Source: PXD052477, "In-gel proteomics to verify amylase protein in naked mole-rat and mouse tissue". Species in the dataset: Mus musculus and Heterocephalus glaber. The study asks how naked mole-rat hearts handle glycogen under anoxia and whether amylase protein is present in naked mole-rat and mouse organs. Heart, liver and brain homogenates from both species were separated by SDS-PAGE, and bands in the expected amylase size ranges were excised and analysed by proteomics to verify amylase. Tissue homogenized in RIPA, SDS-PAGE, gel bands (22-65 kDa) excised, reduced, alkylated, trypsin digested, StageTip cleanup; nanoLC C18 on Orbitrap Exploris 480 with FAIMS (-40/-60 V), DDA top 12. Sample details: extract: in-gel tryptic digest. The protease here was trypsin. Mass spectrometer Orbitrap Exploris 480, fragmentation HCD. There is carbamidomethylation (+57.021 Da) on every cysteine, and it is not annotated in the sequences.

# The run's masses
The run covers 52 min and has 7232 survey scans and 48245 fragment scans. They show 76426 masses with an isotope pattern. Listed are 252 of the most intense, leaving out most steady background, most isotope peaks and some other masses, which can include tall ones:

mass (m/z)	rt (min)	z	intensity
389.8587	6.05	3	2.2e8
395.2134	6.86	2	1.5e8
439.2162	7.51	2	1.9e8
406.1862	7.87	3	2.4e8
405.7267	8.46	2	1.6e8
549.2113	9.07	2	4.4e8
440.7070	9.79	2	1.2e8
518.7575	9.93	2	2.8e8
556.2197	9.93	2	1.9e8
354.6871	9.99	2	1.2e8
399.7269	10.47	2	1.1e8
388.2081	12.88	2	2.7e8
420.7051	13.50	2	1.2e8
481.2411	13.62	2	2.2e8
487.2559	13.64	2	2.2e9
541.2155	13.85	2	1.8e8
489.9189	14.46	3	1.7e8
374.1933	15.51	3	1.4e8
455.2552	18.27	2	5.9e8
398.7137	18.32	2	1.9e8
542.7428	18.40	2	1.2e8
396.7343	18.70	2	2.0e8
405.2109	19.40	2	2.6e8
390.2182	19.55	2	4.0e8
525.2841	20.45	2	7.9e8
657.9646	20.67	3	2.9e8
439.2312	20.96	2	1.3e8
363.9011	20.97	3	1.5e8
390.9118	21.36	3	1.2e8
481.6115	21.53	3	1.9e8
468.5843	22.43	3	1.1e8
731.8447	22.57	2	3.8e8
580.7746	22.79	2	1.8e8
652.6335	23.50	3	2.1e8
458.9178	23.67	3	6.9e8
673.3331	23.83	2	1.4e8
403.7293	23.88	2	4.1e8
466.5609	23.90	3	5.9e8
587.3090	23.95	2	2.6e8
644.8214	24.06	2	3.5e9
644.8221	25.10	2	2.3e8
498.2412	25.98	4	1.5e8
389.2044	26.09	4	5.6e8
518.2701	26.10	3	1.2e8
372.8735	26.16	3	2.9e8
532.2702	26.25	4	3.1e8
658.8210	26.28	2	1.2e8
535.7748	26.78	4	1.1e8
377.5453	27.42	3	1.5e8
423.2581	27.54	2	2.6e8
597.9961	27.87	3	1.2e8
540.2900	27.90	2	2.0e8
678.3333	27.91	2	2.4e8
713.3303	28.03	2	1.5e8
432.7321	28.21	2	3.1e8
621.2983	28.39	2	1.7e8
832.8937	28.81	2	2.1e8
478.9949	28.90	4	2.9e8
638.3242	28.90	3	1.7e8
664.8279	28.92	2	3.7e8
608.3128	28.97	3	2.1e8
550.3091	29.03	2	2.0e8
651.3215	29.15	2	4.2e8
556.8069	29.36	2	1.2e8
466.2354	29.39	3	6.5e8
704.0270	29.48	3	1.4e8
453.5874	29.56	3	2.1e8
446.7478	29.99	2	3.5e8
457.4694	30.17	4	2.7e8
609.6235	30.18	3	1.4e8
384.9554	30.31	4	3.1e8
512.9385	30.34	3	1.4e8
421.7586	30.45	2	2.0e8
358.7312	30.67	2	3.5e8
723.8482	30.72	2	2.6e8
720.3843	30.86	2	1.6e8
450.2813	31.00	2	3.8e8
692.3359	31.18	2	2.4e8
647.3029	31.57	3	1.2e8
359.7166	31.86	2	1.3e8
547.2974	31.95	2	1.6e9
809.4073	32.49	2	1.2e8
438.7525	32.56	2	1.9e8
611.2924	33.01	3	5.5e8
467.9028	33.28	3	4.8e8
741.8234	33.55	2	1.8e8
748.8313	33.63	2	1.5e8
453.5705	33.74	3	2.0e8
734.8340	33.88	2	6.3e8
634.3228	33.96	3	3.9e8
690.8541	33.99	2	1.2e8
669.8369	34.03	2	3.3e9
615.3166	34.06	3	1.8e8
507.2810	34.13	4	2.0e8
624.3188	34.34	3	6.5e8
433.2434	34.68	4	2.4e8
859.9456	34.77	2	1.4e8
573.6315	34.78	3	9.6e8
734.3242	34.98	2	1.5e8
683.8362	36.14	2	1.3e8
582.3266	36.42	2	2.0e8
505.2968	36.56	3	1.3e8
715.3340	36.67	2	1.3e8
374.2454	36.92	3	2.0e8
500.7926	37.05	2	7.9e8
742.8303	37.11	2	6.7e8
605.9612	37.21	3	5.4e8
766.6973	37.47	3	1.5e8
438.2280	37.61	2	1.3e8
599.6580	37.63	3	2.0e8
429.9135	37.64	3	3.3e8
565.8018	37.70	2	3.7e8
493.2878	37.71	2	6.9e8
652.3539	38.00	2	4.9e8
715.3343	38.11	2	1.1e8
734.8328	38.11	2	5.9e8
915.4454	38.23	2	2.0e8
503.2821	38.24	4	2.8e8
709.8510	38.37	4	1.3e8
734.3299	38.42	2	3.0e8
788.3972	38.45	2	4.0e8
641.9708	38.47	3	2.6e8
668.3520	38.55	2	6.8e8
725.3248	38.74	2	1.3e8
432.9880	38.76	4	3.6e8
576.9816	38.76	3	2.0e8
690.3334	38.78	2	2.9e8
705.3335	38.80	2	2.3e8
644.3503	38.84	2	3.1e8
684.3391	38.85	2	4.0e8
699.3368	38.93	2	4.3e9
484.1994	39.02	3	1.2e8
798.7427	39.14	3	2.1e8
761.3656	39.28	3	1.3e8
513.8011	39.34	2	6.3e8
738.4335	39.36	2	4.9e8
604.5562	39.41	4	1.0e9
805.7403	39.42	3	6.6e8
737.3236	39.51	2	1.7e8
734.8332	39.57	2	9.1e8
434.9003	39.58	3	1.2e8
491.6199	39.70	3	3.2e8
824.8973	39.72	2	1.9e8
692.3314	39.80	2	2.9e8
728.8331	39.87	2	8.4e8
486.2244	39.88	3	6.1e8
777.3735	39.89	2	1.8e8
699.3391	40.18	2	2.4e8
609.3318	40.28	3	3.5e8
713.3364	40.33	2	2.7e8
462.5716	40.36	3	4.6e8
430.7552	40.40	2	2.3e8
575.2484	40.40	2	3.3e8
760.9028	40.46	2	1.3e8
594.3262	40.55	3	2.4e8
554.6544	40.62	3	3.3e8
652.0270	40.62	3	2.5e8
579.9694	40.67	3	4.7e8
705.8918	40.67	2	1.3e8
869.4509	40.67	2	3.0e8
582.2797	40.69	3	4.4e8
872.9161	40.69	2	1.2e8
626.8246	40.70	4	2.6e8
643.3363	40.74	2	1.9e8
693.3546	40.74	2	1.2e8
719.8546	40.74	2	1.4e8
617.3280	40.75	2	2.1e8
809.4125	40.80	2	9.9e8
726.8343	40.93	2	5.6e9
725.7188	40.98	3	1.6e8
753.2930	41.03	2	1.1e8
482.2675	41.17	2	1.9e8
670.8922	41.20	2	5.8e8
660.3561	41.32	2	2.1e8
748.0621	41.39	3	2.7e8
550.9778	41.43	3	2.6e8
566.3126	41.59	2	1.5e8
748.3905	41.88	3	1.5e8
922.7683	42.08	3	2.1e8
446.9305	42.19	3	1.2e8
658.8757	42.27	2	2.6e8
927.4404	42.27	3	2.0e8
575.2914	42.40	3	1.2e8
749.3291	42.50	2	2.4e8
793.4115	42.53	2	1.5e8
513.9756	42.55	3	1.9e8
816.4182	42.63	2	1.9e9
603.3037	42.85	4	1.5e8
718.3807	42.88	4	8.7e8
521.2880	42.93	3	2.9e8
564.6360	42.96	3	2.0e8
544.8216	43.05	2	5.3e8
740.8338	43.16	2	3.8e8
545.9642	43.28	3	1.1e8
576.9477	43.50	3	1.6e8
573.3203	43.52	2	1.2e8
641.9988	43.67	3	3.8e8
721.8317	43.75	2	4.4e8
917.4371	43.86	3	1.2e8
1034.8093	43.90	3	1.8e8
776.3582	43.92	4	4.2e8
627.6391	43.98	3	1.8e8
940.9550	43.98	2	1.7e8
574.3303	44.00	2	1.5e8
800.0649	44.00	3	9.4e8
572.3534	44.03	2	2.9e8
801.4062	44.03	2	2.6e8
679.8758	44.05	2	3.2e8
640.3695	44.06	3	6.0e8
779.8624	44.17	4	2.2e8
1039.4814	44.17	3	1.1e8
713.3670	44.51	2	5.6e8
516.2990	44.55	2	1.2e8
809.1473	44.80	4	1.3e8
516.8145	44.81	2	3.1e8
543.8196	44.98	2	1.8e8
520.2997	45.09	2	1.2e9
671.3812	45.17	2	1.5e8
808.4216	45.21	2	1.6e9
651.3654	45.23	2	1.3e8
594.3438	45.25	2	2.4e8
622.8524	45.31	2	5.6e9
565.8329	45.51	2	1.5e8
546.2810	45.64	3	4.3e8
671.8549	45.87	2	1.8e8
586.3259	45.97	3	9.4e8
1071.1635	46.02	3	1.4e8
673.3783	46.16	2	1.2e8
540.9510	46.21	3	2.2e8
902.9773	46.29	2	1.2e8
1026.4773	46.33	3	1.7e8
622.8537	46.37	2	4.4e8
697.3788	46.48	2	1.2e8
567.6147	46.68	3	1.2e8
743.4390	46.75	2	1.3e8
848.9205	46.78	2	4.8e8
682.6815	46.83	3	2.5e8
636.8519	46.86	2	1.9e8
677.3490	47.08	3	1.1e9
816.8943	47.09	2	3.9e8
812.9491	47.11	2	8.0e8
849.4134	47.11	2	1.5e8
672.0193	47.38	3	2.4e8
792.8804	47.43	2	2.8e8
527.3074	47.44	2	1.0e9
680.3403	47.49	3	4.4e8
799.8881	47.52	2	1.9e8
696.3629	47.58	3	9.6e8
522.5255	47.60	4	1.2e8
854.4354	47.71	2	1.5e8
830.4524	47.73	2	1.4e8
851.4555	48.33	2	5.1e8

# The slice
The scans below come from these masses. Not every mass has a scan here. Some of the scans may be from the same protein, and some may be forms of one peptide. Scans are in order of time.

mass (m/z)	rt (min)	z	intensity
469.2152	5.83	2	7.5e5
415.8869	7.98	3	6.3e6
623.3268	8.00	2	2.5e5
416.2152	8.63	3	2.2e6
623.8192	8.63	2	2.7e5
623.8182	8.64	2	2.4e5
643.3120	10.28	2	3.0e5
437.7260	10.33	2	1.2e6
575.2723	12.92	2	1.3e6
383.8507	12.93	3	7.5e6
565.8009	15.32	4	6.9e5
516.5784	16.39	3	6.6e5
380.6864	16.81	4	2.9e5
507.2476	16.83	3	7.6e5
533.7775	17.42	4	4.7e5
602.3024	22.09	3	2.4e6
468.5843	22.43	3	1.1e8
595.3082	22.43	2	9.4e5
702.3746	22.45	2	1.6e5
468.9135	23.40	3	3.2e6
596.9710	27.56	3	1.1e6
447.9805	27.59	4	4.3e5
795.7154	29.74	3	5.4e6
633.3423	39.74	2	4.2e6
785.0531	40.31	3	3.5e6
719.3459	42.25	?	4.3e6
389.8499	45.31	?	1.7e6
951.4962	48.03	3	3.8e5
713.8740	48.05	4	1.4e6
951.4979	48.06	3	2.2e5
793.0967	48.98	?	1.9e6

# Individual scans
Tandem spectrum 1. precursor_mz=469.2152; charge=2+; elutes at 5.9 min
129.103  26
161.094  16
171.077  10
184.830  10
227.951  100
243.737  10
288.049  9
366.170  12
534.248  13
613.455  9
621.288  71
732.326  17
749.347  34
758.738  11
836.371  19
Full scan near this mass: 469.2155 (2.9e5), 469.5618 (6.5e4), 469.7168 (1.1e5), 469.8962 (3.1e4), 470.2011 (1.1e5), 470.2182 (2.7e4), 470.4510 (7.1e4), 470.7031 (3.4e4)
Possible identities:
- TSQSEETR (0.99)
Marked peaks: 161.094 -> a2, 171.077 -> b2-H2O, 366.170 -> y6-H2O²⁺, 534.248 -> y4, 621.288 -> y5, 732.326 -> y6-NH3, 749.347 -> y6, 836.371 -> y7

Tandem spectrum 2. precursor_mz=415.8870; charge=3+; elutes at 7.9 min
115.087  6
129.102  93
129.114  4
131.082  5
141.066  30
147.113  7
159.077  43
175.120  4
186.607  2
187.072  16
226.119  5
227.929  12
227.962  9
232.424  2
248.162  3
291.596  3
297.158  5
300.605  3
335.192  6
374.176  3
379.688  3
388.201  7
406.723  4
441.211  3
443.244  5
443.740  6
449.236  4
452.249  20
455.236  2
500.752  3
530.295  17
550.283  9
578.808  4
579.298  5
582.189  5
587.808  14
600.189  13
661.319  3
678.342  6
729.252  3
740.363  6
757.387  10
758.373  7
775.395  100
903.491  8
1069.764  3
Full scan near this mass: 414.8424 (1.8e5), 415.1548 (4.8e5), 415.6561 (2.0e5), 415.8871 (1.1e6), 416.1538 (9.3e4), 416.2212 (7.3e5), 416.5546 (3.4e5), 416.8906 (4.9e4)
Possible identities:
- ADGVKPQTNSTK (0.99)
Marked peaks: 129.102 -> y1-H2O, 147.113 -> y1, 159.077 -> a2, 187.072 -> b2, 226.119 -> PQ internal, 248.162 -> y2, 335.192 -> y3, 379.688 -> y7-NH3²⁺, 388.201 -> y7²⁺, 441.211 -> PQTN internal, 443.244 -> y8-H2O²⁺, 443.740 -> y8-NH3²⁺, 449.236 -> y4, 452.249 -> y8²⁺, 530.295 -> y10²⁺, 550.283 -> y5, 578.808 -> y11-H2O²⁺, 579.298 -> y11-NH3²⁺, 587.808 -> y11²⁺, 661.319 -> y6-NH3, 678.342 -> y6, 757.387 -> y7-H2O, 758.373 -> y7-NH3, 775.395 -> y7, 903.491 -> y8

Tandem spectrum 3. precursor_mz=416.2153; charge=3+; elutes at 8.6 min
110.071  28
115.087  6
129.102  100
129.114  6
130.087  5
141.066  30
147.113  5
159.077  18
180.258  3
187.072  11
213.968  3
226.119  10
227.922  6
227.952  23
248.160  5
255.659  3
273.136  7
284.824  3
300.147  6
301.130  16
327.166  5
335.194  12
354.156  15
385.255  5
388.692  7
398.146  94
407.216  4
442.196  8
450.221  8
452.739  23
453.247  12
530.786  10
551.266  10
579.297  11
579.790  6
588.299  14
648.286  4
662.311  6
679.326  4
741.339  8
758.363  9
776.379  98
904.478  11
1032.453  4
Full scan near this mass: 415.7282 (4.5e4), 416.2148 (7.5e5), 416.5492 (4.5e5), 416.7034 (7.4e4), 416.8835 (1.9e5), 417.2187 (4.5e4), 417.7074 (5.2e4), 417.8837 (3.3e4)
Against scan 2, this peptide measures about 0.98 Da heavier. Recurring here: scan 2's b2, y1, y2 and y3. Shifted by that mass, divided by the ion's charge: that scan's y4 to 450.221, y5 to 551.266, y6 to 679.326, y7 to 776.379, y7²⁺ to 388.692.
Possible identities:
- ADGVKPQTN[Deamidated]STK (0.99)
Marked peaks: 129.102 -> y1-H2O, 130.087 -> y1-NH3, 147.113 -> y1, 159.077 -> a2, 187.072 -> b2, 226.119 -> PQ internal, 248.160 -> y2, 327.166 -> PQT internal, 335.194 -> y3, 388.692 -> y7²⁺, 442.196 -> PQTN[Deamidated] internal, 450.221 -> y4, 452.739 -> y8²⁺, 453.247 -> b5-H2O, 530.786 -> y10²⁺, 551.266 -> y5, 579.297 -> y11-H2O²⁺, 579.790 -> y11-NH3²⁺, 588.299 -> y11²⁺, 679.326 -> y6, 758.363 -> y7-H2O, 776.379 -> y7, 904.478 -> y8

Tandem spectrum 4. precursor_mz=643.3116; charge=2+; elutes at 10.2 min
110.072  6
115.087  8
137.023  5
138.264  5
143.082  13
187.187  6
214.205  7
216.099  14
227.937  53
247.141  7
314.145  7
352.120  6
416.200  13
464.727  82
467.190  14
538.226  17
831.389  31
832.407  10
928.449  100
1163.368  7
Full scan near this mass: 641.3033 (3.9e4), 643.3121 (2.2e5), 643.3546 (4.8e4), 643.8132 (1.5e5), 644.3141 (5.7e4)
Possible identities:
- AASQPPNSTEAGR (0.90)
Marked peaks: 115.087 -> a2, 143.082 -> b2, 216.099 -> SQ internal, 416.200 -> y8²⁺, 464.727 -> y9²⁺, 831.389 -> y8, 928.449 -> y9

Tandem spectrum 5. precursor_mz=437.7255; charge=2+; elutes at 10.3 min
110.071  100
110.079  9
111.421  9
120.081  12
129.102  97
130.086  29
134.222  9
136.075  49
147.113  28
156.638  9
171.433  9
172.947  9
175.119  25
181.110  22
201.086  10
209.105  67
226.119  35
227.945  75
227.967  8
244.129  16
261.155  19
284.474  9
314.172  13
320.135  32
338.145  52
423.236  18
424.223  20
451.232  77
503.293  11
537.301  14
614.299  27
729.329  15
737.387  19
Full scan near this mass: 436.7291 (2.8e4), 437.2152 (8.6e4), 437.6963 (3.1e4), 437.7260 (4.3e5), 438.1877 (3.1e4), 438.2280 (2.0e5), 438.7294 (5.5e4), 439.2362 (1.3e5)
Possible identities:
- HAEIYNK (0.99)
Marked peaks: 110.071 -> Imm-H, 129.102 -> y1-H2O, 130.086 -> y1-NH3, 136.075 -> Imm-Y, 147.113 -> y1, 181.110 -> a2, 201.086 -> AE internal, 209.105 -> b2, 226.119 -> b4²⁺, 244.129 -> y2-NH3, 261.155 -> y2, 314.172 -> AEI internal, 320.135 -> b3-H2O, 338.145 -> b3, 423.236 -> a4, 424.223 -> y3, 451.232 -> b4, 537.301 -> y4, 614.299 -> b5, 737.387 -> y6

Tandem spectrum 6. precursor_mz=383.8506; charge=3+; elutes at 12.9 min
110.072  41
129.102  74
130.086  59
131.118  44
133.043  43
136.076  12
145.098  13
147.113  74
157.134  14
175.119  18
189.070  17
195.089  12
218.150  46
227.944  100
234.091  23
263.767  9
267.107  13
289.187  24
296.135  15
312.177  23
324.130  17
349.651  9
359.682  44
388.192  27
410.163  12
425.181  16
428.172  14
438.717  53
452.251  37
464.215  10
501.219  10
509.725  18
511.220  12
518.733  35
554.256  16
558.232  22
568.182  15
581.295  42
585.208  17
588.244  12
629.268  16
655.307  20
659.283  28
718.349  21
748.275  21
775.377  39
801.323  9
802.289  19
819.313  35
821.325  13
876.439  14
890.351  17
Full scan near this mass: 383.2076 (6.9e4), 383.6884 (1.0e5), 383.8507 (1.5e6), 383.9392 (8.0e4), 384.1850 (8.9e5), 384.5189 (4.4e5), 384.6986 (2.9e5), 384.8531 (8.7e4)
Possible identities:
- LCTGHEYAAK (0.99)
Marked peaks: 110.072 -> Imm-H, 129.102 -> y1-H2O, 130.086 -> y1-NH3, 133.043 -> Imm-C(cam), 136.076 -> Imm-Y, 145.098 -> y3²⁺, 147.113 -> y1, 195.089 -> GH internal, 218.150 -> y2, 267.107 -> HE internal, 289.187 -> y3, 296.135 -> TGH internal, 324.130 -> GHE internal, 349.651 -> b6²⁺, 359.682 -> y6²⁺, 388.192 -> y7²⁺, 425.181 -> TGHE internal, 438.717 -> y8²⁺, 452.251 -> y4, 509.725 -> y9-H2O²⁺, 518.733 -> y9²⁺, 581.295 -> y5, 718.349 -> y6, 775.377 -> y7

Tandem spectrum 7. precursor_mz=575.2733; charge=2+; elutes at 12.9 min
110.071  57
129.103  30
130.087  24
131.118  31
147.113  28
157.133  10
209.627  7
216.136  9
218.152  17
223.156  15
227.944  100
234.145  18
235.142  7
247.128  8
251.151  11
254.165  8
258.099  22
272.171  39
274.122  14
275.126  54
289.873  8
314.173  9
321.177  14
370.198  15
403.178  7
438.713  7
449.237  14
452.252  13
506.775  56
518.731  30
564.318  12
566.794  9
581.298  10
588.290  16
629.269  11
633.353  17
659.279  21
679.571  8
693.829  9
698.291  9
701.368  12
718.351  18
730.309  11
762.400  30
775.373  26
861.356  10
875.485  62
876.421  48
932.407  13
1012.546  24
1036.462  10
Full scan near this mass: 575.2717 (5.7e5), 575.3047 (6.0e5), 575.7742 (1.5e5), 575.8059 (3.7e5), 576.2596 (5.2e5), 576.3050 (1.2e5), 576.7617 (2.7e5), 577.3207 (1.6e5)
The same neutral mass as scan 6, at another charge and at about the same time. The peaks in common include scan 6's y1, y2, y4, y5, y6, y7, y8²⁺ and y9²⁺.
Possible identities:
- LCTGHEYAAK (0.99)
Marked peaks: 110.071 -> Imm-H, 129.103 -> y1-H2O, 130.087 -> y1-NH3, 147.113 -> y1, 218.152 -> y2, 274.122 -> b2, 438.713 -> y8²⁺, 452.252 -> y4, 518.731 -> y9²⁺, 581.298 -> y5, 698.291 -> b6, 718.351 -> y6, 775.373 -> y7, 861.356 -> b7, 876.421 -> y8, 932.407 -> b8, 1036.462 -> y9
Likely also present: HHLEALQSSK (2+, m/z 575.31): 234.145 -> y2, 275.126 -> b2, 321.177 -> y3, 449.237 -> y4, 588.290 -> b5, 633.353 -> y6, 762.400 -> y7, 875.485 -> y8, 1012.546 -> y9

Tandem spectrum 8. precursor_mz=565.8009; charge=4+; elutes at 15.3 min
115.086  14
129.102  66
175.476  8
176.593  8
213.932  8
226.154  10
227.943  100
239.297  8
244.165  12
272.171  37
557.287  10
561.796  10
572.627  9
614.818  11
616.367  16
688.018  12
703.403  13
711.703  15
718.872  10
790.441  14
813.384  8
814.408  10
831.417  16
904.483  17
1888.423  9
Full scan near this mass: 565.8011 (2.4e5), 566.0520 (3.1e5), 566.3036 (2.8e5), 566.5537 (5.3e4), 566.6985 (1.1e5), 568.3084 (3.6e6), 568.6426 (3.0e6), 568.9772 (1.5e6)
Possible identities:
- KADGVKPQTN[Deamidated]STKNSSAITSPK (0.75)
- KADGVKPQ[Deamidated]TNSTKNSSAITSPK (0.10)
Marked peaks for the first candidate: 129.102 -> y1-H2O, 244.165 -> y2, 572.627 -> b17³⁺, 614.818 -> b12²⁺, 616.367 -> y6, 703.403 -> y7, 718.872 -> y14²⁺, 790.441 -> y8, 814.408 -> b16-NH3²⁺, 831.417 -> y16²⁺, 904.483 -> y9

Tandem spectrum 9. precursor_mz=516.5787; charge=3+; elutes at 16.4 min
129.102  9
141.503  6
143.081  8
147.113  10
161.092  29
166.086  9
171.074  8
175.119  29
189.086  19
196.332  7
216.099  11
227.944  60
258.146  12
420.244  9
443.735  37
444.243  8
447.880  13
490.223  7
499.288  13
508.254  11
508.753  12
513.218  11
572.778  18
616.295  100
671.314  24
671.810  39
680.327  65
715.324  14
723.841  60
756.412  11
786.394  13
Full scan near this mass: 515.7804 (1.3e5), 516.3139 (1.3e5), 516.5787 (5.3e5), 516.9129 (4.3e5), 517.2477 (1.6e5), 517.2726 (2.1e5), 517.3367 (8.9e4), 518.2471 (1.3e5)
Possible identities:
- TSQSEETRVW[Dioxidation]HR (0.85)
Marked peaks: 161.092 -> a2, 171.074 -> b2-H2O, 175.119 -> y1, 189.086 -> b2, 216.099 -> SQ internal, 443.735 -> y6²⁺, 508.254 -> y7²⁺, 508.753 -> y7²⁺ M+1, 513.218 -> y3-NH3, 572.778 -> y8²⁺, 616.295 -> y9²⁺, 671.314 -> y10-H2O²⁺, 671.810 -> y10-NH3²⁺, 680.327 -> y10²⁺, 715.324 -> y11-NH3²⁺, 723.841 -> y11²⁺

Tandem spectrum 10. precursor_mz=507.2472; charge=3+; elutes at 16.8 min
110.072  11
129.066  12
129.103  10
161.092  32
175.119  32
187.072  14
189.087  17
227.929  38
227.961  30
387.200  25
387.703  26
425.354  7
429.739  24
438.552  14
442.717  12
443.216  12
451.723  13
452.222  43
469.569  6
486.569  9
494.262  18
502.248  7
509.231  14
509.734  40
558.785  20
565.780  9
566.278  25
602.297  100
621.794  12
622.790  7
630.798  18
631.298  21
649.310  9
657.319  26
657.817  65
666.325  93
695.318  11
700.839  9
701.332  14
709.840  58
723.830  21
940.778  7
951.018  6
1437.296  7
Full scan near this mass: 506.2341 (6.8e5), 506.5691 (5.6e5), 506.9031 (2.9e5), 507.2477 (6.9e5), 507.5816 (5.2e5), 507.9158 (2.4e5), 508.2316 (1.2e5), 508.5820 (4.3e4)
Against scan 9, this peptide measures about 27.99 Da lighter. Recurring here: scan 9's b2 and y1. Moved by the same mass, divided by the ion's charge: scan 9's y6²⁺ to 429.739, y7²⁺ to 494.262, y8²⁺ to 558.785, y9²⁺ to 602.297, y10²⁺ to 666.325.
Possible identities:
- TSQSEETRVW[Trp->Kynurenin]HR (0.85)
Marked peaks: 110.072 -> Imm-H, 161.092 -> a2, 175.119 -> y1, 189.087 -> b2, 387.200 -> ETR internal, 429.739 -> y6²⁺, 494.262 -> y7²⁺, 502.248 -> y3, 509.734 -> b9²⁺, 558.785 -> y8²⁺, 602.297 -> y9²⁺, 657.319 -> y10-H2O²⁺, 657.817 -> y10-NH3²⁺, 666.325 -> y10²⁺, 700.839 -> y11-H2O²⁺, 701.332 -> y11-NH3²⁺, 709.840 -> y11²⁺

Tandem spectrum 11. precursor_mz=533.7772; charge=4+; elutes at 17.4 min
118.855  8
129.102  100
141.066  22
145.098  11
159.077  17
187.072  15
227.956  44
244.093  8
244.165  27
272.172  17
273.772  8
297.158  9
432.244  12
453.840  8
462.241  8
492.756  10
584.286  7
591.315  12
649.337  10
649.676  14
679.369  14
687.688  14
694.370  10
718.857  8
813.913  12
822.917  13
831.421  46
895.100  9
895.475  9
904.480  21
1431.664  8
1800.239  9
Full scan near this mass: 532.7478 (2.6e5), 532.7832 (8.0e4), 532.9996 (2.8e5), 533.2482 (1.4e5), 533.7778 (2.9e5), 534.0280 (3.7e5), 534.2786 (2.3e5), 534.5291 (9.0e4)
Relative to scan 3, this peptide measures about 885.46 Da heavier. The peaks in common include that scan's b2. Shifted by that mass, divided by the ion's charge: that scan's y7²⁺ to 831.421 (y16²⁺ here), y8²⁺ to 895.475 (y17²⁺ here).
Possible identities:
- ADGVKPQTN[Deamidated]STKNSSAITSPK (0.65)
- ADGVKPQ[Deamidated]TNSTKNSSAITSPK (0.10)
Marked peaks for the first candidate: 129.102 -> y1-H2O, 159.077 -> a2, 187.072 -> b2, 244.093 -> b3, 244.165 -> y2, 432.244 -> y4, 649.337 -> y19³⁺, 649.676 -> y19³⁺ M+1, 687.688 -> y20³⁺, 718.857 -> y14²⁺, 822.917 -> y16-NH3²⁺, 831.421 -> y16²⁺, 895.475 -> y17²⁺, 904.480 -> y9

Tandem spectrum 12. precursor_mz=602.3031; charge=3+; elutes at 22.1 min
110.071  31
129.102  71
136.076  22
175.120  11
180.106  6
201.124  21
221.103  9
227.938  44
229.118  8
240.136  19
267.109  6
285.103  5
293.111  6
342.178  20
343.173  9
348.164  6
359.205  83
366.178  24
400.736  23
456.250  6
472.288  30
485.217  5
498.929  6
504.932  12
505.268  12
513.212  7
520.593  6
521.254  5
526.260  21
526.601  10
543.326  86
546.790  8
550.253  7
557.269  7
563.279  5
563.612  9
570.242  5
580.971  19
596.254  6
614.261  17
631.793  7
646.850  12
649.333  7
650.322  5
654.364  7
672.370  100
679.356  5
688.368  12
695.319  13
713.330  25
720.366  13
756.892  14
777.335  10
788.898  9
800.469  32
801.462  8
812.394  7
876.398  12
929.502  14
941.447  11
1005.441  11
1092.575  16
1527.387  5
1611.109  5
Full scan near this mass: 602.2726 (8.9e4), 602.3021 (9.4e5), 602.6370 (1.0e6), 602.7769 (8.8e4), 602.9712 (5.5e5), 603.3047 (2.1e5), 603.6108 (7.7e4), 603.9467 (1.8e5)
Possible identities:
- VEHM[Oxidation]TVYEKEAIPSR (0.99)
Marked peaks: 110.071 -> Imm-H, 136.076 -> Imm-Y, 175.120 -> y1, 180.106 -> y3²⁺, 201.124 -> a2, 229.118 -> b2, 267.109 -> EH internal, 285.103 -> HM[Oxidation] internal, 342.178 -> y3-NH3, 348.164 -> b3-H2O, 359.205 -> y3, 366.178 -> b3, 400.736 -> y7²⁺, 456.250 -> y8-H2O²⁺, 472.288 -> y4, 485.217 -> a4, 513.212 -> b4, 543.326 -> y5, 546.790 -> y9²⁺, 550.253 -> YEKE internal, 580.971 -> precursor-CH4SO³⁺, 596.254 -> b5-H2O, 614.261 -> b5, 631.793 -> b10²⁺, 646.850 -> y11²⁺, 649.333 -> b6-CH4SO, 654.364 -> y6-H2O, 672.370 -> y6, 688.368 -> y12-CH4SO²⁺, 695.319 -> b6-H2O, 713.330 -> b6, 720.366 -> y12²⁺, 756.892 -> y13-CH4SO²⁺, 788.898 -> y13²⁺, 800.469 -> y7, 812.394 -> b7-CH4SO, 876.398 -> b7, 929.502 -> y8, 1005.441 -> b8, 1092.575 -> y9

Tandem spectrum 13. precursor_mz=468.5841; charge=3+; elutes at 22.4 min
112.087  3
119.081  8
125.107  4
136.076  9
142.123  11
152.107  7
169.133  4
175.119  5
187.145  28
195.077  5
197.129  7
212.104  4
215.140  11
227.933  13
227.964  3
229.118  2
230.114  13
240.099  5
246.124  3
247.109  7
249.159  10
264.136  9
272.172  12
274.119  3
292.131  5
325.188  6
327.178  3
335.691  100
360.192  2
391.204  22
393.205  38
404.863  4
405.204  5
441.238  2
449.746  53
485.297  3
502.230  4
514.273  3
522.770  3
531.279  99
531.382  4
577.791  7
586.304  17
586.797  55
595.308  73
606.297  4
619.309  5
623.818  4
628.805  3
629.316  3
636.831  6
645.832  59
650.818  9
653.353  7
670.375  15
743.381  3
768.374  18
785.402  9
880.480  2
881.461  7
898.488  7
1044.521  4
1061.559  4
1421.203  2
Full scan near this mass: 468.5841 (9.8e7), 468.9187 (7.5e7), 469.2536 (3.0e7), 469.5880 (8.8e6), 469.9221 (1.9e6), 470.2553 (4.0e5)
Possible identities:
- LTQYIDGQGRPR (0.99)
Marked peaks: 112.087 -> Imm-R-NH3, 136.076 -> Imm-Y, 175.119 -> y1, 187.145 -> a2, 197.129 -> b2-H2O, 212.104 -> TQ-H2O internal, 215.140 -> b2, 229.118 -> ID internal, 230.114 -> TQ internal, 264.136 -> QY-CO internal, 272.172 -> y2, 292.131 -> QY internal, 325.188 -> b3-H2O, 327.178 -> y6-NH3²⁺, 335.691 -> y6²⁺, 393.205 -> y7²⁺, 441.238 -> y8-NH3²⁺, 449.746 -> y8²⁺, 485.297 -> y4, 522.770 -> y9-NH3²⁺, 531.279 -> y9²⁺, 586.304 -> y10-H2O²⁺, 586.797 -> y10-NH3²⁺, 595.308 -> y10²⁺, 636.831 -> y11-H2O²⁺, 645.832 -> y11²⁺, 653.353 -> y6-NH3, 670.375 -> y6, 768.374 -> y7-NH3, 785.402 -> y7, 880.480 -> y8-H2O, 881.461 -> y8-NH3, 898.488 -> y8, 1044.521 -> y9-NH3, 1061.559 -> y9

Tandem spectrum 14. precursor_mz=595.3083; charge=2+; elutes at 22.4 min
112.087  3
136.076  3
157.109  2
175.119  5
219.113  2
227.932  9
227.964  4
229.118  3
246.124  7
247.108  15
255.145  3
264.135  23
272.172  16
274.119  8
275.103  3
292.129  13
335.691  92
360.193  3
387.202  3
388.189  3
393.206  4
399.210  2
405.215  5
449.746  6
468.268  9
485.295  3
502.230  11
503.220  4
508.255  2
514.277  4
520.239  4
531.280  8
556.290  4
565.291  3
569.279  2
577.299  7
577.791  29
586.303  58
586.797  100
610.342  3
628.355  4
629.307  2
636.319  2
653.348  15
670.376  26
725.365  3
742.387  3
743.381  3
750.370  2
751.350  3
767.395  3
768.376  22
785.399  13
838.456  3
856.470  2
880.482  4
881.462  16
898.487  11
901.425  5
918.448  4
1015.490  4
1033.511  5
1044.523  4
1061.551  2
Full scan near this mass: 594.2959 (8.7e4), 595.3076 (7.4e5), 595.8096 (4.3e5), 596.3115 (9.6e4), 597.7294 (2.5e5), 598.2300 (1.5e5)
Relative to scan 13, this peptide measures about 214.13 Da lighter. The two peak together, so the shorter may have broken off the longer in the ion source. The peaks in common include scan 13's y6, y6²⁺, y7, y7²⁺, y8, y8²⁺, y9 and y9²⁺.
Possible identities:
- QYIDGQGRPR (0.99)
Marked peaks: 112.087 -> Imm-R-NH3, 136.076 -> Imm-Y, 157.109 -> y1-H2O, 175.119 -> y1, 229.118 -> ID internal, 255.145 -> y2-NH3, 264.135 -> a2, 272.172 -> y2, 274.119 -> b2-H2O, 275.103 -> b2-NH3, 292.129 -> b2, 335.691 -> y6²⁺, 387.202 -> b3-H2O, 388.189 -> b3-NH3, 393.206 -> y7²⁺, 399.210 -> GQGR internal, 405.215 -> b3, 449.746 -> y8²⁺, 468.268 -> y4-NH3, 485.295 -> y4, 502.230 -> b4-H2O, 503.220 -> b4-NH3, 508.255 -> b9²⁺, 520.239 -> b4, 531.280 -> y9²⁺, 586.303 -> precursor-H2O²⁺, 586.797 -> precursor-NH3²⁺, 653.348 -> y6-NH3, 670.376 -> y6, 767.395 -> y7-H2O, 768.376 -> y7-NH3, 785.399 -> y7, 880.482 -> y8-H2O, 881.462 -> y8-NH3, 898.487 -> y8, 901.425 -> b8-NH3, 918.448 -> b8, 1015.490 -> b9, 1044.523 -> y9-NH3, 1061.551 -> y9

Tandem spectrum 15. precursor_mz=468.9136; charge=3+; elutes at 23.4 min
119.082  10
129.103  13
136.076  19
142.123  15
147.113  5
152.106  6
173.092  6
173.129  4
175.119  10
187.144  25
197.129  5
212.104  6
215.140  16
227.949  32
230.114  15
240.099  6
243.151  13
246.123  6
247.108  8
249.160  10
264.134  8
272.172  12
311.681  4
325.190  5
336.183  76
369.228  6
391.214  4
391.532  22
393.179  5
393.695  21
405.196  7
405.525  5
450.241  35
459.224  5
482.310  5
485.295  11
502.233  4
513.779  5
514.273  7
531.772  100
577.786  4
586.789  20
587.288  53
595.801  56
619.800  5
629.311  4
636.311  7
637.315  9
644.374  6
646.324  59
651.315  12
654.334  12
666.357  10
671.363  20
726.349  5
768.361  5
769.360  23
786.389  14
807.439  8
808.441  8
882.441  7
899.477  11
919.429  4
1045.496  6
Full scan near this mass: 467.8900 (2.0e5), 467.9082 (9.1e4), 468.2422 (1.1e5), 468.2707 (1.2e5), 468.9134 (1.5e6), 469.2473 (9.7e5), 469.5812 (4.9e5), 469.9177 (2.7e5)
Compared with scan 13, the neutral mass is about 0.99 Da heavier. Shared peaks include scan 13's b2, y1, y2 and y4. Moved by the same mass, divided by the ion's charge: scan 13's y6 to 671.363, y6²⁺ to 336.183, y7 to 786.389, y7²⁺ to 393.695, y8 to 899.477.
Possible identities:
- LTQYIDGQ[Deamidated]GRPR (0.98)
Marked peaks: 136.076 -> Imm-Y, 175.119 -> y1, 187.144 -> a2, 197.129 -> b2-H2O, 212.104 -> TQ-H2O internal, 215.140 -> b2, 230.114 -> TQ internal, 243.151 -> y4²⁺, 272.172 -> y2, 325.190 -> b3-H2O, 336.183 -> y6²⁺, 393.179 -> TQY internal, 393.695 -> y7²⁺, 450.241 -> y8²⁺, 485.295 -> y4, 531.772 -> y9²⁺, 586.789 -> y10-H2O²⁺, 587.288 -> y10-NH3²⁺, 595.801 -> y10²⁺, 637.315 -> y11-H2O²⁺, 646.324 -> y11²⁺, 654.334 -> y6-NH3, 671.363 -> y6, 769.360 -> y7-NH3, 786.389 -> y7, 882.441 -> y8-NH3, 899.477 -> y8, 1045.496 -> y9-NH3

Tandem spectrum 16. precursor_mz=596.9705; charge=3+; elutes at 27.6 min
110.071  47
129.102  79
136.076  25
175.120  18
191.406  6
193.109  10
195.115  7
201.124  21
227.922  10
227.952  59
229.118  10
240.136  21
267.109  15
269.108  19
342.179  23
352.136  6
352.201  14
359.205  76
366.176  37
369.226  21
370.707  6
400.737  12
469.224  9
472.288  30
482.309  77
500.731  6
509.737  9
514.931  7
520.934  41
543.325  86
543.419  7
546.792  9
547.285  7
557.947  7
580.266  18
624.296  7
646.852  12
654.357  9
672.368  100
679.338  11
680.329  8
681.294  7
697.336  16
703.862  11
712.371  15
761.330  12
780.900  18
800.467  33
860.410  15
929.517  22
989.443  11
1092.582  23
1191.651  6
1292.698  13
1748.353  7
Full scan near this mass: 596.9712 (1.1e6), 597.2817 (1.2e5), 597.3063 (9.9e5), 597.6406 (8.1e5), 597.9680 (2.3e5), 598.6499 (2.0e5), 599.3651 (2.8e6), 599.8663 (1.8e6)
Compared with scan 12, this peptide measures about 16.00 Da lighter. Shared peaks include scan 12's y5, y6, y7, y7²⁺, y8, y9, y9²⁺ and y11²⁺. Shifted by that mass, divided by the ion's charge: that scan's b6 to 697.336, b7 to 860.410, b8 to 989.443, y12²⁺ to 712.371, y13²⁺ to 780.900.
Possible identities:
- VEHMTVYEKEAIPSR (0.99)
Marked peaks: 110.071 -> Imm-H, 136.076 -> Imm-Y, 175.120 -> y1, 201.124 -> a2, 229.118 -> b2, 267.109 -> EH internal, 269.108 -> HM internal, 342.179 -> y3-NH3, 359.205 -> y3, 366.176 -> b3, 400.737 -> y7²⁺, 469.224 -> HMTV internal, 472.288 -> y4, 520.934 -> y13³⁺, 543.325 -> y5, 546.792 -> y9²⁺, 580.266 -> b5-H2O, 646.852 -> y11²⁺, 654.357 -> y6-H2O, 672.368 -> y6, 679.338 -> b6-H2O, 697.336 -> b6, 703.862 -> y12-NH3²⁺, 712.371 -> y12²⁺, 780.900 -> y13²⁺, 800.467 -> y7, 860.410 -> b7, 929.517 -> y8, 989.443 -> b8, 1092.582 -> y9, 1191.651 -> y10, 1292.698 -> y11

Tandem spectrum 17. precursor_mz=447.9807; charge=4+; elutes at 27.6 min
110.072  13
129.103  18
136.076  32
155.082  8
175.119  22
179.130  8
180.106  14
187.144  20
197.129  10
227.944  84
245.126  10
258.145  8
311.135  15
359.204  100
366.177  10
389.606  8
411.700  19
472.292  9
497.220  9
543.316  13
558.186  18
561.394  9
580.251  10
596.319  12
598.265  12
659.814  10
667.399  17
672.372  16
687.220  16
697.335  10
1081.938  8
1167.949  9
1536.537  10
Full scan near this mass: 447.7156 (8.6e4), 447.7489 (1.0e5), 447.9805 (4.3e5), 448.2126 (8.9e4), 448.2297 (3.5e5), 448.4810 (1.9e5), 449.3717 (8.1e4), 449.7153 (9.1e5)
The same neutral mass as scan 16, in a different charge state and at about the same time. Shared peaks include that scan's b3, b6, y1, y3, y4, y5 and y6.
Possible identities:
- VEHMTVYEKEAIPSR (0.99)
Marked peaks: 110.072 -> Imm-H, 136.076 -> Imm-Y, 175.119 -> y1, 180.106 -> y3²⁺, 245.126 -> y2-NH3, 258.145 -> EK internal, 359.204 -> y3, 366.177 -> b3, 472.292 -> y4, 497.220 -> b4, 543.316 -> y5, 580.251 -> b5-H2O, 596.319 -> y10²⁺, 598.265 -> b5, 672.372 -> y6, 697.335 -> b6

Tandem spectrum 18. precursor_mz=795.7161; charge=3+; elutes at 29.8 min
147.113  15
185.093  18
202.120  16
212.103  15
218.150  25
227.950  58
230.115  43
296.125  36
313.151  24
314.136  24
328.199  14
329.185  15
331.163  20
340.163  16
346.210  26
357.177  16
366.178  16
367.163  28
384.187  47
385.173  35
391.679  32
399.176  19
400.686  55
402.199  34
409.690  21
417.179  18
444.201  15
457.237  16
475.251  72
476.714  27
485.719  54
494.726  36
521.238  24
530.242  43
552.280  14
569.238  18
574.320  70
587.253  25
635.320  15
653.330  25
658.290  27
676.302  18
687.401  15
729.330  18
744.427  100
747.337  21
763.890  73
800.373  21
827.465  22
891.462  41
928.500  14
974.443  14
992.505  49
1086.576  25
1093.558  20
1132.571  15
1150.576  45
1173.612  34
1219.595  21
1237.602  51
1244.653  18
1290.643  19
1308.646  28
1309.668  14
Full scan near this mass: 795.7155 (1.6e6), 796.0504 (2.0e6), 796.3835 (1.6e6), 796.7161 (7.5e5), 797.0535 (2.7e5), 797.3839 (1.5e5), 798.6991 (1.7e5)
Possible identities:
- QTTAPATM[Oxidation]STAASGTTM[Oxidation]GLVEQAK (0.99)
Marked peaks: 147.113 -> y1, 202.120 -> a2, 212.103 -> b2-H2O, 218.150 -> y2, 230.115 -> b2, 313.151 -> b3-H2O, 314.136 -> b3-NH3, 328.199 -> y3-H2O, 329.185 -> y3-NH3, 331.163 -> b3, 346.210 -> y3, 357.177 -> VEQ internal, 384.187 -> b4-H2O, 385.173 -> b4-NH3, 402.199 -> b4, 417.179 -> PATM[Oxidation] internal, 457.237 -> y4-H2O, 475.251 -> y4, 552.280 -> b6-H2O, 574.320 -> y5, 653.330 -> b7-H2O, 687.401 -> y6, 744.427 -> y7, 827.465 -> y8-CH4SO, 891.462 -> y8, 992.505 -> y9, 1086.576 -> y11-CH4SO, 1093.558 -> y10, 1132.571 -> y11-H2O, 1150.576 -> y11, 1173.612 -> y12-CH4SO, 1219.595 -> y12-H2O, 1237.602 -> y12, 1244.653 -> y13-CH4SO, 1290.643 -> y13-H2O, 1308.646 -> y13

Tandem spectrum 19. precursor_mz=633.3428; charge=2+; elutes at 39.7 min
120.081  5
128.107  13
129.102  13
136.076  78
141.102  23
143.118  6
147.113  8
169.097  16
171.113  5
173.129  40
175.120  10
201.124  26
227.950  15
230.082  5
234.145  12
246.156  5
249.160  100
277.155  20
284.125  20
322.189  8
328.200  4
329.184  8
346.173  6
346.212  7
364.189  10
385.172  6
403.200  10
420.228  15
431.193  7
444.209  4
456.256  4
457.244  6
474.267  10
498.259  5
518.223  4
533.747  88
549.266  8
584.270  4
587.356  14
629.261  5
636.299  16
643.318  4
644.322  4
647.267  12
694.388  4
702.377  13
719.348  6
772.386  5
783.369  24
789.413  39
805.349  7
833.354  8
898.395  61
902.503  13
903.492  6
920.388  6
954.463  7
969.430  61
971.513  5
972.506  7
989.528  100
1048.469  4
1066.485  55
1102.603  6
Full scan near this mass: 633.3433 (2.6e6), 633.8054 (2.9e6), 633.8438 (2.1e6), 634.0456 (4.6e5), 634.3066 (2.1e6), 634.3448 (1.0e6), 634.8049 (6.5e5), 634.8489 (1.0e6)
Possible identities:
- YISLSDLQQAK (0.99)
Marked peaks: 129.102 -> y1-H2O, 136.076 -> Imm-Y, 147.113 -> y1, 201.124 -> y2-NH3, 249.160 -> a2, 277.155 -> b2, 328.200 -> y3-H2O, 329.184 -> y3-NH3, 346.173 -> b3-H2O, 346.212 -> y3, 364.189 -> b3, 444.209 -> SDLQ internal, 456.256 -> y4-H2O, 457.244 -> y4-NH3, 474.267 -> y4, 587.356 -> y5, 702.377 -> y6, 772.386 -> y7-NH3, 789.413 -> y7, 902.503 -> y8, 971.513 -> y9-H2O, 972.506 -> y9-NH3, 989.528 -> y9, 1102.603 -> y10

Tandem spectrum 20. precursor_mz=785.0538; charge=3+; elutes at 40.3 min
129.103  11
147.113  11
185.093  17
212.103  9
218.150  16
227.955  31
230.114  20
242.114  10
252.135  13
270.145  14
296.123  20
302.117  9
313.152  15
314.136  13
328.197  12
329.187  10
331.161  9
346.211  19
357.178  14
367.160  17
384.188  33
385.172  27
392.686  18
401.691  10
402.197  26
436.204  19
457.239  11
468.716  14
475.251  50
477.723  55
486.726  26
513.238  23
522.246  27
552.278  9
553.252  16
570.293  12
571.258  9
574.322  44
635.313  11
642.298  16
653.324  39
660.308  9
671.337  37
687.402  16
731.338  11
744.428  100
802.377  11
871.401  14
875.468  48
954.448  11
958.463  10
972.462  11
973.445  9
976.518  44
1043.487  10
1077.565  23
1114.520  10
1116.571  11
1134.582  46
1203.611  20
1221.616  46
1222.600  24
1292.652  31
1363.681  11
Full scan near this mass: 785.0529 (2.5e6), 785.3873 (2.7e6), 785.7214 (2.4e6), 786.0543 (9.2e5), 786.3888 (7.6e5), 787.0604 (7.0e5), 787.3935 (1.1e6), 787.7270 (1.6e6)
Against scan 18, the neutral mass is about 31.99 Da lighter. The peaks in common include that scan's b4, y1, y2, y3, y4, y5, y6 and y7.
Possible identities:
- QTTAPATMSTAASGTTMGLVEQAK (0.99)
Marked peaks: 129.103 -> y1-H2O, 147.113 -> y1, 212.103 -> b2-H2O, 218.150 -> y2, 230.114 -> b2, 252.135 -> TAP-H2O internal, 270.145 -> TAP internal, 313.152 -> b3-H2O, 314.136 -> b3-NH3, 328.197 -> y3-H2O, 329.187 -> y3-NH3, 331.161 -> b3, 346.211 -> y3, 357.178 -> VEQ internal, 384.188 -> b4-H2O, 385.172 -> b4-NH3, 402.197 -> b4, 457.239 -> y4-H2O, 475.251 -> y4, 552.278 -> b6-H2O, 570.293 -> b6, 574.322 -> y5, 653.324 -> b7-H2O, 671.337 -> b7, 687.402 -> y6, 744.428 -> y7, 802.377 -> b8, 871.401 -> b9-H2O, 875.468 -> y8, 976.518 -> y9, 1043.487 -> b11-H2O, 1077.565 -> y10, 1114.520 -> b12-H2O, 1116.571 -> y11-H2O, 1134.582 -> y11, 1203.611 -> y12-H2O, 1221.616 -> y12, 1292.652 -> y13, 1363.681 -> y14

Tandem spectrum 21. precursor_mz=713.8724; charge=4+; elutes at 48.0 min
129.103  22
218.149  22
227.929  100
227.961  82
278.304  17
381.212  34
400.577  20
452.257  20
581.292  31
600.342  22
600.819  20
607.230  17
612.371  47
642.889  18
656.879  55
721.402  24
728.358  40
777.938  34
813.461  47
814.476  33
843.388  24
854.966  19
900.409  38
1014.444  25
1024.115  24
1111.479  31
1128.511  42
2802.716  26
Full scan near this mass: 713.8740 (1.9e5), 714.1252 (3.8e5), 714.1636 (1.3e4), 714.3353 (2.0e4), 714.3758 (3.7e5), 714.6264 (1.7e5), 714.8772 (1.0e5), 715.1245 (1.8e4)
Possible identities:
- KQEIIKTTEQLIEAVNNGDFEAYAK (0.99)
Marked peaks: 129.103 -> y1-H2O, 218.149 -> y2, 381.212 -> y3, 452.257 -> y4, 581.292 -> y5, 600.342 -> b10²⁺, 612.371 -> b5, 656.879 -> b11²⁺, 728.358 -> y6, 777.938 -> b13²⁺, 813.461 -> b14²⁺, 843.388 -> y7, 900.409 -> y8, 1014.444 -> y9, 1111.479 -> y10-NH3, 1128.511 -> y10

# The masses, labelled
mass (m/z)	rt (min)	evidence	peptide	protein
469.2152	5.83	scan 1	TSQSEETR	Camk2b (or a close relative)
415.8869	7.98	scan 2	ADGVKPQTNSTK	Camk2b
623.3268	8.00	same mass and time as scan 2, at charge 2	ADGVKPQTNSTK	Camk2b
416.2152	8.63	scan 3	ADGVKPQTN[Deamidated]STK	Camk2b
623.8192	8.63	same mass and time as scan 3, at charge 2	ADGVKPQTN[Deamidated]STK	Camk2b
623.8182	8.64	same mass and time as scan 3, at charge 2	ADGVKPQTN[Deamidated]STK	Camk2b
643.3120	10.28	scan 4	AASQPPNSTEAGR	Evl
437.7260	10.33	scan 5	HAEIYNK	ENPP6
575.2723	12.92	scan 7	LCTGHEYAAK	Camk2b
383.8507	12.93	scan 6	LCTGHEYAAK	Camk2b
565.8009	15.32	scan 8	KADGVKPQTN[Deamidated]STKNSSAITSPK (site uncertain)	Camk2b
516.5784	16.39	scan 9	TSQSEETRVW[Dioxidation]HR	Camk2b (or a close relative)
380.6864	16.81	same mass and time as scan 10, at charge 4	TSQSEETRVW[Trp->Kynurenin]HR	Camk2b (or a close relative)
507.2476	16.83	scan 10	TSQSEETRVW[Trp->Kynurenin]HR	Camk2b (or a close relative)
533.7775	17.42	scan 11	ADGVKPQTN[Deamidated]STKNSSAITSPK (uncertain)	Camk2b, if the peptide is right
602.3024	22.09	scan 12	VEHM[Oxidation]TVYEKEAIPSR	ENPP6
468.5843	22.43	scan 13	LTQYIDGQGRPR	Camk2b (or a close relative)
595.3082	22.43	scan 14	QYIDGQGRPR	Camk2b (or a close relative)
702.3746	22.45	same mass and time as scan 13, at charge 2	LTQYIDGQGRPR	Camk2b (or a close relative)
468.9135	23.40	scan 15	LTQYIDGQ[Deamidated]GRPR	Camk2b (or a close relative)
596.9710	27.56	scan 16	VEHMTVYEKEAIPSR	ENPP6
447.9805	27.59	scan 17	VEHMTVYEKEAIPSR	ENPP6
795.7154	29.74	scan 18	QTTAPATM[Oxidation]STAASGTTM[Oxidation]GLVEQAK	Camk2b
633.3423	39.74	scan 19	YISLSDLQQAK	ENPP6
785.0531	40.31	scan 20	QTTAPATMSTAASGTTMGLVEQAK	Camk2b
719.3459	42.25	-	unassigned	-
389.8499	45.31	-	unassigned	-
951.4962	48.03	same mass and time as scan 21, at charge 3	KQEIIKTTEQLIEAVNNGDFEAYAK	Camk2b
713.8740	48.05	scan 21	KQEIIKTTEQLIEAVNNGDFEAYAK	Camk2b
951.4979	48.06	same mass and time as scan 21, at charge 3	KQEIIKTTEQLIEAVNNGDFEAYAK	Camk2b
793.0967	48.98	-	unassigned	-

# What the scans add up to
- Scans 1, 2, 3, 6, 7, 8, 9, 10, 13, 14, 15, 18, 20 and 21: 9 peptides of Calcium/calmodulin-dependent protein kinase type II subunit beta (Camk2b, P28652, Mus musculus). These scans cover residues 34-43, 319-342, 348-369, 411-435 and 498-521 of its 542 residues. 4 of the peptides could also come from a close relative. Scan 11 may belong here too.
- Scans 5, 12, 16, 17 and 19: 3 peptides of Glycerophosphocholine cholinephosphodiesterase ENPP6 (ENPP6, G5CAL2, Heterocephalus glaber). These scans cover residues 258-268, 283-289 and 293-307 of its 440 residues.